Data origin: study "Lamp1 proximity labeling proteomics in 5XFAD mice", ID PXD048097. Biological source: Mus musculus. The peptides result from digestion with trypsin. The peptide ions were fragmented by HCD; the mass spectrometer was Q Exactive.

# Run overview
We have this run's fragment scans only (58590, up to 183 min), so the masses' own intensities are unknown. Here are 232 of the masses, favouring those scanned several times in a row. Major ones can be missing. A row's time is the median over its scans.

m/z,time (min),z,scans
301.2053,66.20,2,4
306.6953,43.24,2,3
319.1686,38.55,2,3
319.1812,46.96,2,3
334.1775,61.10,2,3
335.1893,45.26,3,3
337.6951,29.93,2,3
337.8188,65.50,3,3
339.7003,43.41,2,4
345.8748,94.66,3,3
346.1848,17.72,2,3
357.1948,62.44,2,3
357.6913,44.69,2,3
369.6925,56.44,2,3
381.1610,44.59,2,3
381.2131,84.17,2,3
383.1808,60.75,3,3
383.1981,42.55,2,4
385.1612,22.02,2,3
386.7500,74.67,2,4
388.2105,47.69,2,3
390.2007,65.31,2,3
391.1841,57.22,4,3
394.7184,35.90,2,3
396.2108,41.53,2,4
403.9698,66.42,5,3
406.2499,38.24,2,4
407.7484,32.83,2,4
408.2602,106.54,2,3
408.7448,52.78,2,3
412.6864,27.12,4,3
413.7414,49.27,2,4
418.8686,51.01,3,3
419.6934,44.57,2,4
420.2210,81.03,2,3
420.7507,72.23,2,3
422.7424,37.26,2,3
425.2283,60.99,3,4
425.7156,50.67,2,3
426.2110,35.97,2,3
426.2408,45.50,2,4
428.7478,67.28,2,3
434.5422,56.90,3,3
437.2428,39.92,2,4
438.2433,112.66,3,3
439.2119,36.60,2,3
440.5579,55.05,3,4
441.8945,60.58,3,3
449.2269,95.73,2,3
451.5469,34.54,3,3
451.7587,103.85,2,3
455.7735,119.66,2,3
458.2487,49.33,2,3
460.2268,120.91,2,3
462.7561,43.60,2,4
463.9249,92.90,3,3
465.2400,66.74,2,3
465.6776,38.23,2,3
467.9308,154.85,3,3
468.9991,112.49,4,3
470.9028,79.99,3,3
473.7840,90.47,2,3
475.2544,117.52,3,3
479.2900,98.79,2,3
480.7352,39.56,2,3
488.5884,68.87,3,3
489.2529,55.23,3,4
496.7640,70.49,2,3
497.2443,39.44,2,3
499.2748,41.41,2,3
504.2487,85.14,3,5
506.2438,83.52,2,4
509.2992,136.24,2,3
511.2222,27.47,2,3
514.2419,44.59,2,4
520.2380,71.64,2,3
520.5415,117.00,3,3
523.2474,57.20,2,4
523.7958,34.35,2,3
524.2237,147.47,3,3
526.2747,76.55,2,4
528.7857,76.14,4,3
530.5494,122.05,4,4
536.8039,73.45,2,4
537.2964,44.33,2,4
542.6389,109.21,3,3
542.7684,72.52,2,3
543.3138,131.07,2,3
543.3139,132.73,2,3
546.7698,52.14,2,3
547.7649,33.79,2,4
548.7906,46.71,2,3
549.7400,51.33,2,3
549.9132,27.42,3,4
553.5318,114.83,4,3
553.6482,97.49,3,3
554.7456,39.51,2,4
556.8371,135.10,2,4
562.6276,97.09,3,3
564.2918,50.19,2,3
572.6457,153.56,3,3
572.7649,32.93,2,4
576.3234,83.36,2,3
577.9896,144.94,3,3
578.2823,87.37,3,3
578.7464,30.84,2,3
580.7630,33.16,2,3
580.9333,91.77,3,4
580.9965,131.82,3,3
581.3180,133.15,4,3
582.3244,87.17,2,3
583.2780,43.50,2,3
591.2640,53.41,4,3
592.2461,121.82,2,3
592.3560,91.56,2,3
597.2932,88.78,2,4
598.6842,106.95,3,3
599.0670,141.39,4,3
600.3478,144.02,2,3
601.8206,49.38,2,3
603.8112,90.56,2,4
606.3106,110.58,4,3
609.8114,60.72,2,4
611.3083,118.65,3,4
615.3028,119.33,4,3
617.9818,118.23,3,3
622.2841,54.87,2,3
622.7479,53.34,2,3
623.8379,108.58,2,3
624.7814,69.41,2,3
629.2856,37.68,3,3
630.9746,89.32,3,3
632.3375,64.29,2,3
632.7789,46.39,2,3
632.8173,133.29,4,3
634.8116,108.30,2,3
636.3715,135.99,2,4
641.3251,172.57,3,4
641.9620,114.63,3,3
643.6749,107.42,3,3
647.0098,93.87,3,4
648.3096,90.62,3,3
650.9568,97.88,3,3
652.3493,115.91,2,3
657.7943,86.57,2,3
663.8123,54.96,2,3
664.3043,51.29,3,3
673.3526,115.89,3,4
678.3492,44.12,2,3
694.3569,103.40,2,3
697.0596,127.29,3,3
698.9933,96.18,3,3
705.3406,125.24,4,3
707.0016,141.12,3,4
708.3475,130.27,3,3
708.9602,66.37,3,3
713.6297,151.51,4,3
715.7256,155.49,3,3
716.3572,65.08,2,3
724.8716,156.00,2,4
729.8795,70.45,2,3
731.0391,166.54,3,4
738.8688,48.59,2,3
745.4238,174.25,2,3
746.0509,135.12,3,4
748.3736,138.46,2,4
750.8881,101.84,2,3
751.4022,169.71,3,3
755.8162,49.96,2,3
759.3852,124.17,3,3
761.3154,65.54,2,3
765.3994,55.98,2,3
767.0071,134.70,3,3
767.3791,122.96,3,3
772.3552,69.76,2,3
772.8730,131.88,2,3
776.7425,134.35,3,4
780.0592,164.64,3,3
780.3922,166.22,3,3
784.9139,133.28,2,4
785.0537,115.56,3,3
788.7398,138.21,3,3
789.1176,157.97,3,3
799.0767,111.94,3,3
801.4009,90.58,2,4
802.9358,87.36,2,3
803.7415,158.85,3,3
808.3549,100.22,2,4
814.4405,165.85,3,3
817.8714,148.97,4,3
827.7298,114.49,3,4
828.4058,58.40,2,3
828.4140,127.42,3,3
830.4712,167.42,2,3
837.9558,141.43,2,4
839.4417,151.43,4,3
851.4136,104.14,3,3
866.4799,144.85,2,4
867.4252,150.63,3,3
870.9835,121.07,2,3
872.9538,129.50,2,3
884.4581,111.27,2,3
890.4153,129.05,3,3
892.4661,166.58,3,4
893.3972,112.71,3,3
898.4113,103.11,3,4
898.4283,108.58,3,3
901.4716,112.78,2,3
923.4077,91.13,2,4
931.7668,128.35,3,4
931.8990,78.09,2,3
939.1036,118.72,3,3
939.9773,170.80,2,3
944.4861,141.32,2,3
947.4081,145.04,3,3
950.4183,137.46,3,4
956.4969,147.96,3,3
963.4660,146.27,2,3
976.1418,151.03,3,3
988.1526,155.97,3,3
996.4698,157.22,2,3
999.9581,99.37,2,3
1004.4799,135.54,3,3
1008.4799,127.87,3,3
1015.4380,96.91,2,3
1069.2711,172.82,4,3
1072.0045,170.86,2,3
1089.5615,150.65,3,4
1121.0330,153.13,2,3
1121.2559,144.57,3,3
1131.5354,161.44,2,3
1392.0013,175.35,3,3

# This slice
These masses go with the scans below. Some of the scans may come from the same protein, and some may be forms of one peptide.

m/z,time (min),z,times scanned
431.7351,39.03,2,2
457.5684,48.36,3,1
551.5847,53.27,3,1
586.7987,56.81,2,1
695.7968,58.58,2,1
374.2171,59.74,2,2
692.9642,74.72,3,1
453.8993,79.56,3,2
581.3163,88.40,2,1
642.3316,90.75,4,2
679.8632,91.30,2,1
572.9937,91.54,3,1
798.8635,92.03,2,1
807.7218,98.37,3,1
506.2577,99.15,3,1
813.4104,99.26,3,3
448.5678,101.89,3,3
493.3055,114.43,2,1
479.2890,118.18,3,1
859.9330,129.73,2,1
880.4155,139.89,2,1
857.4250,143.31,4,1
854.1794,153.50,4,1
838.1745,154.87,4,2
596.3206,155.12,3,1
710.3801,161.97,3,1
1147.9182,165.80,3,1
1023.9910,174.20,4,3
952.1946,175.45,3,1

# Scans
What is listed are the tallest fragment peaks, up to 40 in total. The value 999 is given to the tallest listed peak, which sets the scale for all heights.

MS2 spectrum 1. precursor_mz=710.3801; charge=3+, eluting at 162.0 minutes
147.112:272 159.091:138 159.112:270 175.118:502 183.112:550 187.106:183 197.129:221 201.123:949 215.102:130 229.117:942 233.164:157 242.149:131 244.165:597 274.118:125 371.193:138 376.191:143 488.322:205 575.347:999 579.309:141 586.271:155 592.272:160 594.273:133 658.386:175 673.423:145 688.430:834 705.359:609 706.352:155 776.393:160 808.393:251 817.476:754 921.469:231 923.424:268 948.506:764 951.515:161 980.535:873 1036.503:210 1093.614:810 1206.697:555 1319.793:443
Matched peaks:
175.12 → y1
488.32 → y4
575.35 → y5
688.43 → y6
817.48 → y7
980.54 → y8
1093.61 → y9
1206.70 → y10
1319.79 → y11
229.12 → b2
923.42 → b9
1036.50 → b10
921.47 → b17²⁺
201.12 → a2
Sequence: LDTGGDNHLLLYELSSIIR
Chance of being right: 99%
From: cAMP and cAMP-inhibited cGMP 3',5'-cyclic phosphodiesterase 10A (Pde10a, Q8CA95)

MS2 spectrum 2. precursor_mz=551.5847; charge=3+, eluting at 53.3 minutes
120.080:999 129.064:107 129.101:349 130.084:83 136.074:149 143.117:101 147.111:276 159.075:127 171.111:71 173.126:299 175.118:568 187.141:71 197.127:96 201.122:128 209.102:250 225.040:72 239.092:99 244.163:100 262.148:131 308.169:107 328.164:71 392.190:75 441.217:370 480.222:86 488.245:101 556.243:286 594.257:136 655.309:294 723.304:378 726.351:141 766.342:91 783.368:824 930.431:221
Matched peaks:
175.12 → y1
441.22 → y3
556.24 → y4
655.31 → y5
328.16 → y5²⁺
726.35 → y6
783.37 → y7
392.19 → y7²⁺
930.43 → y8
209.10 → b2
308.17 → b3
480.22 → b5
594.26 → b6
723.30 → b7
766.34 → y7-NH3
129.06 → int(GA)
143.12 → int(AV-CO)
171.11 → int(AV)
120.08 → F immonium
Sequence: HAVGN(deam)NEFGAVDHER
Chance of being right: 70%
Next best: HAVGNN(deam)EFGAVDHER [25%]
The peaks do not settle the modification site.
From: [Pyruvate dehydrogenase [acetyl-transferring]]-phosphatase 1, mitochondrial (Pdp1, Q3UV70)

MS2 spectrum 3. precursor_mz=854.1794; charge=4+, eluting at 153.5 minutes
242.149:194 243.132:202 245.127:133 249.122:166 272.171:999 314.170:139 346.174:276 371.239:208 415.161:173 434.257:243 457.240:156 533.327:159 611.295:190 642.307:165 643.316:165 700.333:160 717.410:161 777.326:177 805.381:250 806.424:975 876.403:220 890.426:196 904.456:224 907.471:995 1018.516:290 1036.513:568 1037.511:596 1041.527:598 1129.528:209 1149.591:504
Matched peaks:
434.26 → y4
533.33 → y5
806.42 → y8
907.47 → y9
1036.51 → y10
1149.59 → y11
1041.53 → b9
243.13 → int(LE)
245.13 → int(PF)
249.12 → int(FT)
346.17 → int(PFT)
415.16 → int(PGME)
1037.51 → y10 13C
Sequence: GQYQEKPPLPFTPGMEFSGAVLETGTDVSTVK as its M+3 isotope
Chance of being right: 60%
From: Quinone oxidoreductase-like protein 2 (Cryzl2, Q3UNZ8), if the peptide is right

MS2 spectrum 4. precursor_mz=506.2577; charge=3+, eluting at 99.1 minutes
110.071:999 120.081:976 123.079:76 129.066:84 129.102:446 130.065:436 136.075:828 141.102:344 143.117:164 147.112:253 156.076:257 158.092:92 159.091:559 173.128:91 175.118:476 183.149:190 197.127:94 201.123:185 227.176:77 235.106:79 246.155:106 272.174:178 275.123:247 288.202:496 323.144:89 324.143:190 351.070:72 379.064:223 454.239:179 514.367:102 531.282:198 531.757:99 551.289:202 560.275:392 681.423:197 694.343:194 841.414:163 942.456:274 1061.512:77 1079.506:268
Matched peaks: no assignments
Sequence: unassigned

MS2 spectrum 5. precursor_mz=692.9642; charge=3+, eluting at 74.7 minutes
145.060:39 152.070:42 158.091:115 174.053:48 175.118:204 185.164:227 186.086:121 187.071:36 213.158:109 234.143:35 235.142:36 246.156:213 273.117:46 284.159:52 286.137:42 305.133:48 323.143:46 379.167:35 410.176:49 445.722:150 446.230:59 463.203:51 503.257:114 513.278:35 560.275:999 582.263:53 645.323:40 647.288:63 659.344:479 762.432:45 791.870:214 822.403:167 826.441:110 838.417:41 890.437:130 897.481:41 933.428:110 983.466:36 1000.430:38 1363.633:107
Matched peaks: no assignments
Sequence: no confident match

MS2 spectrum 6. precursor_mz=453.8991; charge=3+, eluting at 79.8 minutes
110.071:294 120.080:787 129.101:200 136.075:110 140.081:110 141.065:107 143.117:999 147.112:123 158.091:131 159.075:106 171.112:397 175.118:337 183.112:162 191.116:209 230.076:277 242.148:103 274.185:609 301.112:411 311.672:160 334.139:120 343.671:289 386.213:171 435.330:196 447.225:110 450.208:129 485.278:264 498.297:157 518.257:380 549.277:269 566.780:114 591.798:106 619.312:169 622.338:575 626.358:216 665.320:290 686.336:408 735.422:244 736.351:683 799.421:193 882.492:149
Matched peaks:
175.12 → y1
450.21 → y3
549.28 → y4
686.34 → y5
343.67 → y5²⁺
799.42 → y6
566.78 → y9²⁺
158.09 → y1-NH3
386.21 → y3-CH4SO
485.28 → y4-CH4SO
622.34 → y5-CH4SO
311.67 → y5-CH4SO²⁺
735.42 → y6-CH4SO
882.49 → y7-CH4SO
447.23 → b8-NH3²⁺
301.11 → int(NDA)
334.14 → int(DAF)
110.07 → H immonium
120.08 → F immonium
Sequence: INDAFLHVM(ox)QR
Chance of being right: 99%
From: Quinone oxidoreductase-like protein 2 (Cryzl2, Q3UNZ8)

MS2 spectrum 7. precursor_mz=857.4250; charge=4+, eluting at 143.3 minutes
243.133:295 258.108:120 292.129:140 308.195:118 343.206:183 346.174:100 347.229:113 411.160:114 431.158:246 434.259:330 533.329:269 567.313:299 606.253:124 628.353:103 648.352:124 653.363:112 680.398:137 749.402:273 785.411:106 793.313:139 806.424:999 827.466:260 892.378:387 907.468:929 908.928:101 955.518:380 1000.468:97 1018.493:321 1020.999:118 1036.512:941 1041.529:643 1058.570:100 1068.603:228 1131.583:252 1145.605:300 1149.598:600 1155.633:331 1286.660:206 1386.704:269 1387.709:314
Matched peaks:
347.23 → y3
434.26 → y4
533.33 → y5
648.35 → y6
749.40 → y7
806.42 → y8
907.47 → y9
1036.51 → y10
1149.60 → y11
1021.00 → y20²⁺
606.25 → b5
1041.53 → b9
1386.70 → b12
908.93 → b16²⁺
1018.49 → y10-H2O
1131.58 → y11-H2O
243.13 → int(LE)
258.11 → int(QE)
292.13 → int(QY)
308.20 → int(PPL)
346.17 → int(PFT)
431.16 → int(PGM(ox)E)
653.36 → int(PPLPFT)
1387.71 → b12 13C
Sequence: GQYQEKPPLPFTPGM(ox)EFSGAVLETGTDVSTVK
Chance of being right: 90%
From: Quinone oxidoreductase-like protein 2 (Cryzl2, Q3UNZ8)

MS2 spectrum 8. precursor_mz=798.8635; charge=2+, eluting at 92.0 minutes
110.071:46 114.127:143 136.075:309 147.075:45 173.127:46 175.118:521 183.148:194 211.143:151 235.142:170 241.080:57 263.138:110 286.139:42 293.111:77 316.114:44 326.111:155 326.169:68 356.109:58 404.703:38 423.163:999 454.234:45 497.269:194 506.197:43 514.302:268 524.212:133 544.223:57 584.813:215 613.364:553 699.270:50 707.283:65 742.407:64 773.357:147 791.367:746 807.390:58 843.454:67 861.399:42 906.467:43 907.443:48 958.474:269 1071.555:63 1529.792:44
Matched peaks:
175.12 → y1
326.11 → y2
423.16 → y3
524.21 → y4
791.37 → y7
263.14 → b2
707.28 → b6
506.20 → y4-H2O
773.36 → y7-H2O
235.14 → a2
286.14 → int(DAV)
293.11 → int(YE)
316.11 → int(EDA)
136.08 → Y immonium
Sequence: VYEEDAVPGLTPC(triox)R
Chance of being right: 90%
From: Cytochrome b-c1 complex subunit 1, mitochondrial (Uqcrc1, Q9CZ13)

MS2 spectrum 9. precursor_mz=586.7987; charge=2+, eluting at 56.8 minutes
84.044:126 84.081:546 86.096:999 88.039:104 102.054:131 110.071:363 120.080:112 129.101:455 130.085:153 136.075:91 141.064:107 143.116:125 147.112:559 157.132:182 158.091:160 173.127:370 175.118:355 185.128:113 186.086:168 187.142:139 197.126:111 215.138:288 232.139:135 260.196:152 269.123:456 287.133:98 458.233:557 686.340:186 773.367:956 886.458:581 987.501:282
Matched peaks: no assignments
Sequence: not identified

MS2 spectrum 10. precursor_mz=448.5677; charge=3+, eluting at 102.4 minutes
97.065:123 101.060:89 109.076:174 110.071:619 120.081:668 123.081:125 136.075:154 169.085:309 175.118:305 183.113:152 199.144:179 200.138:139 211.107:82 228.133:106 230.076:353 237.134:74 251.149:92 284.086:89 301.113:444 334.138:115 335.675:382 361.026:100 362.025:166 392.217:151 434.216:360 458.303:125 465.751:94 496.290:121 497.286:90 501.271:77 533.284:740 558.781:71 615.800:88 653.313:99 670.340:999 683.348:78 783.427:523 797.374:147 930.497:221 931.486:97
Relative to scan 6, this peptide measures about 15.99 Da lighter. Recurring here: that scan's y1. Moved by the same mass, divided by the ion's charge: scan 6's y3 to 434.22, y4 to 533.28, y5 to 670.34, y5²⁺ to 335.68, y6 to 783.43.
Matched peaks:
175.12 → y1
434.22 → y3
533.28 → y4
670.34 → y5
335.68 → y5²⁺
783.43 → y6
392.22 → y6²⁺
930.50 → y7
465.75 → y7²⁺
501.27 → y8²⁺
558.78 → y9²⁺
615.80 → y10²⁺
228.13 → b2
653.31 → y5-NH3
211.11 → b2-NH3
200.14 → a2
230.08 → int(ND)
237.13 → int(HV)
251.15 → int(LH)
301.11 → int(NDA)
334.14 → int(DAF)
497.29 → int(FLHV)
110.07 → H immonium
120.08 → F immonium
Sequence: INDAFLHVMQR
Chance of being right: 99%
From: Quinone oxidoreductase-like protein 2 (Cryzl2, Q3UNZ8)

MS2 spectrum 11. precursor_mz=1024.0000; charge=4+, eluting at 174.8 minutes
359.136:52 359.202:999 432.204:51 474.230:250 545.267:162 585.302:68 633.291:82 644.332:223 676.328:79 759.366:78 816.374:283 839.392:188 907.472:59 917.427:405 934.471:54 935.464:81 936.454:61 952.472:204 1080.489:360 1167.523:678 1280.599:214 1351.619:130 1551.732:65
Matched peaks: no assignments
Sequence: none found

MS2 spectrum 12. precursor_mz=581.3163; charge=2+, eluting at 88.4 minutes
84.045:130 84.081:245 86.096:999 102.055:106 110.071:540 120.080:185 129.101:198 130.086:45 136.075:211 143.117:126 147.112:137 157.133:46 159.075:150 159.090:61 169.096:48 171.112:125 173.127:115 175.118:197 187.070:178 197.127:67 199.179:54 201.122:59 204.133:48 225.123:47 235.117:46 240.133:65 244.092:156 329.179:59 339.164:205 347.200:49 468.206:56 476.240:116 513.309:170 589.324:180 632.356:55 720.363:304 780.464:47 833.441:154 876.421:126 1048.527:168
Matched peaks:
175.12 → y1
347.20 → y3
476.24 → y4
589.32 → y5
720.36 → y6
833.44 → y7
1048.53 → y10
171.11 → b2
329.18 → b4
240.13 → b3-H2O
143.12 → a2
159.08 → int(SA)
84.05 → E-H2O immonium
86.10 → L/I immonium
102.06 → E immonium
Sequence: IGSALMIETAR
Chance of being right: 99%
From: Calcium-independent phospholipase A2-gamma (Pnpla8, Q8K1N1)

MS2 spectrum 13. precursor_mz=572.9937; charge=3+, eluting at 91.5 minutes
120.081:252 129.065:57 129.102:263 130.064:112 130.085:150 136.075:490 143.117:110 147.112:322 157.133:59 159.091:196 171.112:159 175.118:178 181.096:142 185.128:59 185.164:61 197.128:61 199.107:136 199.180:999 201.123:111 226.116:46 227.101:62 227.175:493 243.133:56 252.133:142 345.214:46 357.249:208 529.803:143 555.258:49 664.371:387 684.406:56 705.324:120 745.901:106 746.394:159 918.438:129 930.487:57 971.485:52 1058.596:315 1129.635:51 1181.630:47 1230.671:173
Matched peaks:
147.11 → y1
357.25 → y3
1058.60 → y9
529.80 → y9²⁺
1129.64 → y10
1230.67 → y11
664.37 → y12²⁺
745.90 → y13²⁺
227.18 → b2
129.10 → y1-H2O
130.09 → y1-NH3
199.18 → a2
171.11 → int(PT-CO)
181.10 → int(PT-H2O)
199.11 → int(PT)
136.08 → Y immonium
Sequence: IIYPTAPSRPYTPLK
Chance of being right: 99%
From: Lysophospholipase-like protein 1 (Lyplal1, Q3UFF7)

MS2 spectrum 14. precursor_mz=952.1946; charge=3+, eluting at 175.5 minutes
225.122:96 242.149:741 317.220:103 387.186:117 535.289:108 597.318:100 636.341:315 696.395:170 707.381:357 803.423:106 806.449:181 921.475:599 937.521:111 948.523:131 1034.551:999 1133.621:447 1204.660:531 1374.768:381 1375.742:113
Matched peaks:
535.29 → y4
636.34 → y5
707.38 → y6
806.45 → y7
921.48 → y8
1034.55 → y9
1133.62 → y10
1204.66 → y11
1374.77 → y13
242.15 → b2
937.52 → b9
225.12 → b2-NH3
387.19 → int(GETV)
597.32 → int(PGETVL)
Sequence: IQPGETVLVTAAAGATGLAVIDVATNVFR
Chance of being right: 90%
From: Quinone oxidoreductase-like protein 2 (Cryzl2, Q3UNZ8)

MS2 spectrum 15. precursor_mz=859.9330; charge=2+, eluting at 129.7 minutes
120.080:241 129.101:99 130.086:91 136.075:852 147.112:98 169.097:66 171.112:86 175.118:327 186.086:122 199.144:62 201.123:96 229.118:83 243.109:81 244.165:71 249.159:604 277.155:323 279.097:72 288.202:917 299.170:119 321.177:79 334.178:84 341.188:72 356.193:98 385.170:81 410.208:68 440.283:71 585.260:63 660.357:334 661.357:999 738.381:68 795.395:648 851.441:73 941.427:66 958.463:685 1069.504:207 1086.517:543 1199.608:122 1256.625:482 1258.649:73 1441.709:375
Matched peaks: no assignments
Sequence: unassigned

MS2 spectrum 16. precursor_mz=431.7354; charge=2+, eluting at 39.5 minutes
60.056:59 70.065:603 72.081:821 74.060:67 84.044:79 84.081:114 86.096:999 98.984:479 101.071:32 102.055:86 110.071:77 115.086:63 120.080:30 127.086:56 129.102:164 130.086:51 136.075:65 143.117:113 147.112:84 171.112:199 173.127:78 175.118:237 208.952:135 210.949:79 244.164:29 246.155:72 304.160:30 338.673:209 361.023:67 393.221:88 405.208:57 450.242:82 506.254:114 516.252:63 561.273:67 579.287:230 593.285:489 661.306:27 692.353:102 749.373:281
Matched peaks:
175.12 → y1
304.16 → y2
405.21 → y3
506.25 → y4
593.29 → y5
692.35 → y6
749.37 → y7
171.11 → b2
143.12 → a2
72.08 → V immonium
74.06 → T immonium
84.04 → E-H2O immonium
86.10 → L/I immonium
102.06 → E immonium
Sequence: LGVSTTER
Chance of being right: 99%
From: Methionine--tRNA ligase, mitochondrial (Mars2, Q499X9)

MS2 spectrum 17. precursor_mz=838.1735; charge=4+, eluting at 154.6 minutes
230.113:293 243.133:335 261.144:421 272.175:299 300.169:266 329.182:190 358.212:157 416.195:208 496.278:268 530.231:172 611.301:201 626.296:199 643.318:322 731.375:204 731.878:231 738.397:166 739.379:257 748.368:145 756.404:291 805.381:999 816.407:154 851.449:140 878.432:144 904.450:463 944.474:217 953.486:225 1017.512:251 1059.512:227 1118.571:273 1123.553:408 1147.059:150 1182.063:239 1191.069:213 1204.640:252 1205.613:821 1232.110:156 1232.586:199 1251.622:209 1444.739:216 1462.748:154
Matched peaks:
496.28 → y4
611.30 → y5
748.37 → y6
1462.75 → y12
731.88 → y12²⁺
1017.51 → y17²⁺
1118.57 → y19²⁺
1147.06 → y20²⁺
329.18 → b3
643.32 → b5
756.40 → b6
1444.74 → y12-H2O
816.41 → y13-NH3²⁺
851.45 → y14-H2O²⁺
944.47 → y16-NH3²⁺
1059.51 → y18-NH3²⁺
1182.06 → y21-NH3²⁺
1232.11 → y22-H2O²⁺
1232.59 → y22-NH3²⁺
626.30 → b5-NH3
738.40 → b6-H2O
739.38 → b6-NH3
230.11 → int(TQ)
272.18 → int(WL-CO)
300.17 → int(WL)
416.20 → int(TQW)
Sequence: INTQWLLTSGTTEANAWKSTLVWHDTFTK
Chance of being right: 40%

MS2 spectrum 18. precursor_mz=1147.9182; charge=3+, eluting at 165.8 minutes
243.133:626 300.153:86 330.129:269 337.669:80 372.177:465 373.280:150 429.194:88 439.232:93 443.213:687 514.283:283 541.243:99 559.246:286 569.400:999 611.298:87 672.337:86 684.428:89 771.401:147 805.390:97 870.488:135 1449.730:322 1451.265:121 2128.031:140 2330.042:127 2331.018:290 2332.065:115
Matched peaks:
373.28 → y3
569.40 → y5
684.43 → y6
870.49 → y8
1449.73 → y26²⁺
243.13 → b2
372.18 → b3
443.21 → b4
300.15 → int(EAV)
330.13 → int(EEA)
429.19 → int(EEAV)
559.25 → int(PAFQD)
672.34 → int(PAFQDL)
Sequence: LEEAVPAFQDLVYGWTQHEVASVEGDPVILK as its M+2 isotope
Chance of being right: 90%
From: Nondiscriminating glutamyl-tRNA synthetase EARS2, mitochondrial (Ears2, Q9CXJ1)

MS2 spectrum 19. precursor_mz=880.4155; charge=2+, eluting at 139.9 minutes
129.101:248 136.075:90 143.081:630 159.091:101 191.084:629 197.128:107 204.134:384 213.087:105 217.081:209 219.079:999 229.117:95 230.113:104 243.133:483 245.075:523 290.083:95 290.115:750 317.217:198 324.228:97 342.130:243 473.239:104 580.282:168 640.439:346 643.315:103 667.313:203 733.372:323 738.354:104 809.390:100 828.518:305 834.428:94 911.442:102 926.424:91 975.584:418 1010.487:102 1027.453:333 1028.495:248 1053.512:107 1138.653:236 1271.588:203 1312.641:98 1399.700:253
Matched peaks:
733.37 → y6
834.43 → y7
1028.50 → y9
1312.64 → y12
1399.70 → y13
219.08 → b2
290.12 → b3
926.42 → b10
1027.45 → b11
1271.59 → b13
243.13 → y2-H2O
1010.49 → y9-H2O
191.08 → a2
143.08 → int(AA)
217.08 → int(DE-CO)
229.12 → int(LD)
230.11 → int(AAS)
245.08 → int(DE)
473.24 → int(PFLD)
Sequence: SMAASGNLGHTPFLDEL
Chance of being right: 99%
From: Cytochrome b-c1 complex subunit 2, mitochondrial (Uqcrc2, Q9DB77)

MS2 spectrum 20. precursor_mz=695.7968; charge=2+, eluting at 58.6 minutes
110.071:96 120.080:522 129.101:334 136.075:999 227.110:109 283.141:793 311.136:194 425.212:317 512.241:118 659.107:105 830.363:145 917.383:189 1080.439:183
Matched peaks:
227.11 → y2
425.21 → y4
512.24 → y5
830.36 → y9
917.38 → y10
1080.44 → y11
311.14 → b2
283.14 → a2
110.07 → H immonium
120.08 → F immonium
136.08 → Y immonium
Sequence: FYYSSGSSSPTHA
Chance of being right: 99%
From: Claudin-11 (Cldn11, Q60771)

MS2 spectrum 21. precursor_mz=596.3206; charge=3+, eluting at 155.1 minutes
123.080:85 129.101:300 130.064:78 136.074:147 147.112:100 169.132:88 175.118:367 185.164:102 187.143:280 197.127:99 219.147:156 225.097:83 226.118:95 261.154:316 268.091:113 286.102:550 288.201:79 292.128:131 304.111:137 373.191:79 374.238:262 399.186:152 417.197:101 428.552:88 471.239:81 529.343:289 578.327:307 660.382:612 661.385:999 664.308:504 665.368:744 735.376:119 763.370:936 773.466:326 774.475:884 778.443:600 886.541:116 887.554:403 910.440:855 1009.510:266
Matched peaks:
147.11 → y1
261.15 → y2
374.24 → y3
578.33 → y5
778.44 → y7
225.10 → b2
664.31 → b7
763.37 → b8
910.44 → b9
1009.51 → b10
129.10 → y1-H2O
735.38 → a8
292.13 → int(SGF)
Sequence: SHPDVAGVFVLSGFLNK
Chance of being right: 99%
From: Lysophospholipase-like protein 1 (Lyplal1, Q3UFF7)

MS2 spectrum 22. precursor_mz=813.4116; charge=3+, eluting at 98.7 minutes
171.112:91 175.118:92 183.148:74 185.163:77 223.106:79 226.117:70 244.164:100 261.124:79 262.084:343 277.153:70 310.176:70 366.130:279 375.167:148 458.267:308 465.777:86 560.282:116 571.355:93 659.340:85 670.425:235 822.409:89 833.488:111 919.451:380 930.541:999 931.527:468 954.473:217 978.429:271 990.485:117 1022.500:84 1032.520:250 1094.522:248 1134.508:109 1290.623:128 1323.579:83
Matched peaks:
175.12 → y1
458.27 → y4
571.36 → y5
670.43 → y6
833.49 → y7
930.54 → y8
465.78 → y8²⁺
954.47 → y17²⁺
1032.52 → y19²⁺
262.08 → b2
375.17 → b3
1323.58 → b12
171.11 → int(LG)
261.12 → int(PY)
Sequence: M(ox)NLGVGAYRDDN(deam)GKPYVLPSVR
Chance of being right: 80%
From: Aspartate aminotransferase, mitochondrial (Got2, P05202), if the peptide is right

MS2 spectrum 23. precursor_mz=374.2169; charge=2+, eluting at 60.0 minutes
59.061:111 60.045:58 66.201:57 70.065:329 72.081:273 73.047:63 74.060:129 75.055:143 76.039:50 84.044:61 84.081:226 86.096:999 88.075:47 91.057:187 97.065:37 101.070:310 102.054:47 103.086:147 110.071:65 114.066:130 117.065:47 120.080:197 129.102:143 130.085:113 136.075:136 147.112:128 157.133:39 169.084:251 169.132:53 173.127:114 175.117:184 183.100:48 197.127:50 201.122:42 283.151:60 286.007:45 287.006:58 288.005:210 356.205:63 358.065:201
Matched peaks: no assignments
Sequence: unidentified

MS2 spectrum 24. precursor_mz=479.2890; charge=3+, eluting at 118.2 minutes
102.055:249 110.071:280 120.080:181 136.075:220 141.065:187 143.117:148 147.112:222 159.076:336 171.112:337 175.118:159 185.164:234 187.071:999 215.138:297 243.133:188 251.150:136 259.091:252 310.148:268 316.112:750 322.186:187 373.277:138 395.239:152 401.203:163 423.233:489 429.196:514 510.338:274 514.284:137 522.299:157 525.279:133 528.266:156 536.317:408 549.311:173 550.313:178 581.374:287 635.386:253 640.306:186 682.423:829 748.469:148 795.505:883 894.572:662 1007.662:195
Matched peaks:
147.11 → y1
373.28 → y3
510.34 → y4
581.37 → y5
682.42 → y6
795.51 → y7
894.57 → y8
1007.66 → y9
171.11 → b2
429.20 → b4
143.12 → a2
401.20 → a4
310.15 → int(TAH)
316.11 → int(GEE)
322.19 → int(AHI)
423.23 → int(ITAH)
102.06 → E immonium
110.07 → H immonium
Sequence: IGEEIVITAHILK
Chance of being right: 99%
From: Acyl-coenzyme A thioesterase 13 (Acot13, Q9CQR4)

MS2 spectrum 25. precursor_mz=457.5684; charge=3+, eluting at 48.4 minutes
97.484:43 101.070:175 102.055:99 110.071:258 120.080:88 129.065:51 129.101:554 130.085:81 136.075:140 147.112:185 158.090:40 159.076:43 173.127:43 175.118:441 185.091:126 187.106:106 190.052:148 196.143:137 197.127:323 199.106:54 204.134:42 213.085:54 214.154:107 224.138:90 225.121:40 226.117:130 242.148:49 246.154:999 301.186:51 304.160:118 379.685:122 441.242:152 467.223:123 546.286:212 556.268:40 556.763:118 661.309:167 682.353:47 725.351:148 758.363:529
Matched peaks:
175.12 → y1
304.16 → y2
546.29 → y4
661.31 → y5
758.36 → y6
379.69 → y6²⁺
242.15 → b2
158.09 → y1-NH3
556.27 → y9-H2O²⁺
556.76 → y9-NH3²⁺
224.14 → b2-H2O
225.12 → b2-NH3
467.22 → b4-H2O
101.07 → a1
214.15 → a2
102.06 → E immonium
Sequence: QLQDKPDLEER
Chance of being right: 99%
From: Calcium-independent phospholipase A2-gamma (Pnpla8, Q8K1N1)

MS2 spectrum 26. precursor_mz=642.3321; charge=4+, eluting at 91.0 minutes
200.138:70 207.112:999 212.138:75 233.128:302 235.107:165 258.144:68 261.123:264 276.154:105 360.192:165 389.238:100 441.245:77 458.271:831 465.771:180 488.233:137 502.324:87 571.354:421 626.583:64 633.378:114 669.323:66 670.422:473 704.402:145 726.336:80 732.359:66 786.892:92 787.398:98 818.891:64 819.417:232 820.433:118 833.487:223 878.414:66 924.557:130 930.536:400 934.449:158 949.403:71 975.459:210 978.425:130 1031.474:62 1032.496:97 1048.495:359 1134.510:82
Matched peaks:
458.27 → y4
571.35 → y5
670.42 → y6
833.49 → y7
930.54 → y8
465.77 → y8²⁺
726.34 → b13²⁺
818.89 → b15²⁺
441.25 → y4-NH3
212.14 → b2-CH4SO
360.19 → int(PYV)
Sequence: KM(ox)NLGVGAYRDDN(deam)GKPYVLPSVR
Chance of being right: 35%
Next best: KM(ox)N(deam)LGVGAYRDDNGKPYVLPSVR [5%]
The peaks do not settle the modification site.
From: Aspartate aminotransferase, mitochondrial (Got2, P05202), if the peptide is right

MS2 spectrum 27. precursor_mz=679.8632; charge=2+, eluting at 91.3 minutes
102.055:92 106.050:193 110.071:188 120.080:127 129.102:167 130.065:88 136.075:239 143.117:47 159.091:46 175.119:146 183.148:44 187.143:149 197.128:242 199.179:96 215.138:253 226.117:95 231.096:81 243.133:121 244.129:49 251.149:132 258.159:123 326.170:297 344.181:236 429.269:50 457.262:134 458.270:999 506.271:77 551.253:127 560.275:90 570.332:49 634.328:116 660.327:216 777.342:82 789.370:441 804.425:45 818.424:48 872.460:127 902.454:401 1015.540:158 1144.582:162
Matched peaks:
175.12 → y1
458.27 → y4
660.33 → y6
789.37 → y7
902.45 → y8
1015.54 → y9
1144.58 → y10
215.14 → b2
344.18 → b3
457.26 → b4
197.13 → b2-H2O
326.17 → b3-H2O
187.14 → a2
429.27 → a4
231.10 → int(TE)
243.13 → int(EL)
102.06 → E immonium
Sequence: LTELLESDPSVR
Chance of being right: 99%
From: Proton-coupled zinc antiporter SLC30A9, mitochondrial (Slc30a9, Q5IRJ6)

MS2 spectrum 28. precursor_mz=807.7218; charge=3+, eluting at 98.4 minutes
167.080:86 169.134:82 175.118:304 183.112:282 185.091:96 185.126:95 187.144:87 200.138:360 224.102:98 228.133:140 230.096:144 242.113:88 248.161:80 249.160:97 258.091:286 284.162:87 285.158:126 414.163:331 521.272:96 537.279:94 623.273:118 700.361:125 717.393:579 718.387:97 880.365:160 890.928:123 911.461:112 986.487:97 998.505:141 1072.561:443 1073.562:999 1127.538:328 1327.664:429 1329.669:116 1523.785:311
Matched peaks:
248.16 → y2
521.27 → y4
717.39 → y6
998.51 → y9
1127.54 → y10
1327.66 → y12
1523.79 → y14
228.13 → b2
285.16 → b3
700.36 → y6-NH3
623.27 → b7-H2O
880.37 → b9-H2O
200.14 → a2
167.08 → int(PS-H2O)
185.09 → int(PS)
224.10 → int(GPS-H2O)
230.10 → int(PC(cam)-CO)
242.11 → int(GPS)
258.09 → int(PC(cam))
284.16 → int(PVS)
Sequence: QVGPSGDPC(cam)PVSLESGHPVSWTK
Chance of being right: 99%
From: Methionine--tRNA ligase, mitochondrial (Mars2, Q499X9)

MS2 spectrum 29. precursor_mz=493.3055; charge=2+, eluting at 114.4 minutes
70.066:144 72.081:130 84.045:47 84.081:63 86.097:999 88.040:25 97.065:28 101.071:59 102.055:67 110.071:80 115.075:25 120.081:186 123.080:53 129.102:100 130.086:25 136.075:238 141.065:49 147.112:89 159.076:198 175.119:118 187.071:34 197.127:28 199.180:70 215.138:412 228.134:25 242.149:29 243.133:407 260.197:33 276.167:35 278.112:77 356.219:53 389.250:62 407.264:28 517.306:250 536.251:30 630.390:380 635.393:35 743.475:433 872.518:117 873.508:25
Matched peaks:
175.12 → y1
276.17 → y2
389.25 → y3
517.31 → y4
630.39 → y5
743.48 → y6
872.52 → y7
243.13 → b2
356.22 → b3
215.14 → a2
242.15 → int(LQ)
84.05 → E-H2O immonium
86.10 → L/I immonium
101.07 → Q immonium
102.06 → E immonium
Sequence: LEILQLTR
Chance of being right: 99%
From: Uncharacterized protein (2310061I04Rik, Q3UM69)

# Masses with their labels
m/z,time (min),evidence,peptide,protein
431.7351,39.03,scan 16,LGVSTTER,Mars2
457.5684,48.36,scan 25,QLQDKPDLEER,Pnpla8
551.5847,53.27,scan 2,HAVGN(deam)NEFGAVDHER (site uncertain),Pdp1
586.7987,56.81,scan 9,unknown,-
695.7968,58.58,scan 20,FYYSSGSSSPTHA,Cldn11
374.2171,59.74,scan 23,unknown,-
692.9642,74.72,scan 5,unknown,-
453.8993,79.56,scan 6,INDAFLHVM(ox)QR,Cryzl2
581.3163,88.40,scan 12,IGSALMIETAR,Pnpla8
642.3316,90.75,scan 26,KM(ox)NLGVGAYRDDN(deam)GKPYVLPSVR (only a guess),"Got2, if the peptide is right"
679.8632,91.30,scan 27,LTELLESDPSVR,Slc30a9
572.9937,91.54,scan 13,IIYPTAPSRPYTPLK,Lyplal1
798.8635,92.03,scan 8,VYEEDAVPGLTPC(triox)R,Uqcrc1
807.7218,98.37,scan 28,QVGPSGDPC(cam)PVSLESGHPVSWTK,Mars2
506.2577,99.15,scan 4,unknown,-
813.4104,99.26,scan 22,M(ox)NLGVGAYRDDN(deam)GKPYVLPSVR (uncertain),"Got2, if the peptide is right"
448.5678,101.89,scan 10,INDAFLHVMQR,Cryzl2
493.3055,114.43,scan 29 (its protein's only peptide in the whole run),LEILQLTR,Uncharacterized protein (Q3UM69) (rests on one peptide)
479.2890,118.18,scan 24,IGEEIVITAHILK,Acot13
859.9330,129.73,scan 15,unknown,-
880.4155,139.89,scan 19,SMAASGNLGHTPFLDEL,Uqcrc2
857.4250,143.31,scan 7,GQYQEKPPLPFTPGM(ox)EFSGAVLETGTDVSTVK,Cryzl2
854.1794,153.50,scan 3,GQYQEKPPLPFTPGMEFSGAVLETGTDVSTVK as its M+3 isotope (uncertain),"Cryzl2, if the peptide is right"
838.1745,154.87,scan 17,INTQWLLTSGTTEANAWKSTLVWHDTFTK (only a guess),-
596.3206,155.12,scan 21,SHPDVAGVFVLSGFLNK,Lyplal1
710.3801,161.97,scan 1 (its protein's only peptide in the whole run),LDTGGDNHLLLYELSSIIR,Pde10a (rests on one peptide)
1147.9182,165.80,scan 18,LEEAVPAFQDLVYGWTQHEVASVEGDPVILK as its M+2 isotope,Ears2
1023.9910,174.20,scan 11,unknown,-
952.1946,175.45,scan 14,IQPGETVLVTAAAGATGLAVIDVATNVFR,Cryzl2

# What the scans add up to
- Scans 6, 7, 10 and 14: 3 peptides of Quinone oxidoreductase-like protein 2 (Cryzl2, Q3UNZ8). These scans cover residues 73-104, 161-189 and 329-339 of its 350 residues. Scan 3 may belong here too.
- Scans 12 and 25: 2 peptides of Calcium-independent phospholipase A2-gamma (Pnpla8, Q8K1N1). These scans cover residues 227-237 and 539-549 of its 776 residues.
- Scans 13 and 21: 2 peptides of Lysophospholipase-like protein 1 (Lyplal1, Q3UFF7). These scans cover residues 57-71 and 138-154 of its 239 residues.
- Scans 16 and 28: 2 peptides of Methionine--tRNA ligase, mitochondrial (Mars2, Q499X9). These scans cover residues 178-200 and 532-539 of its 586 residues.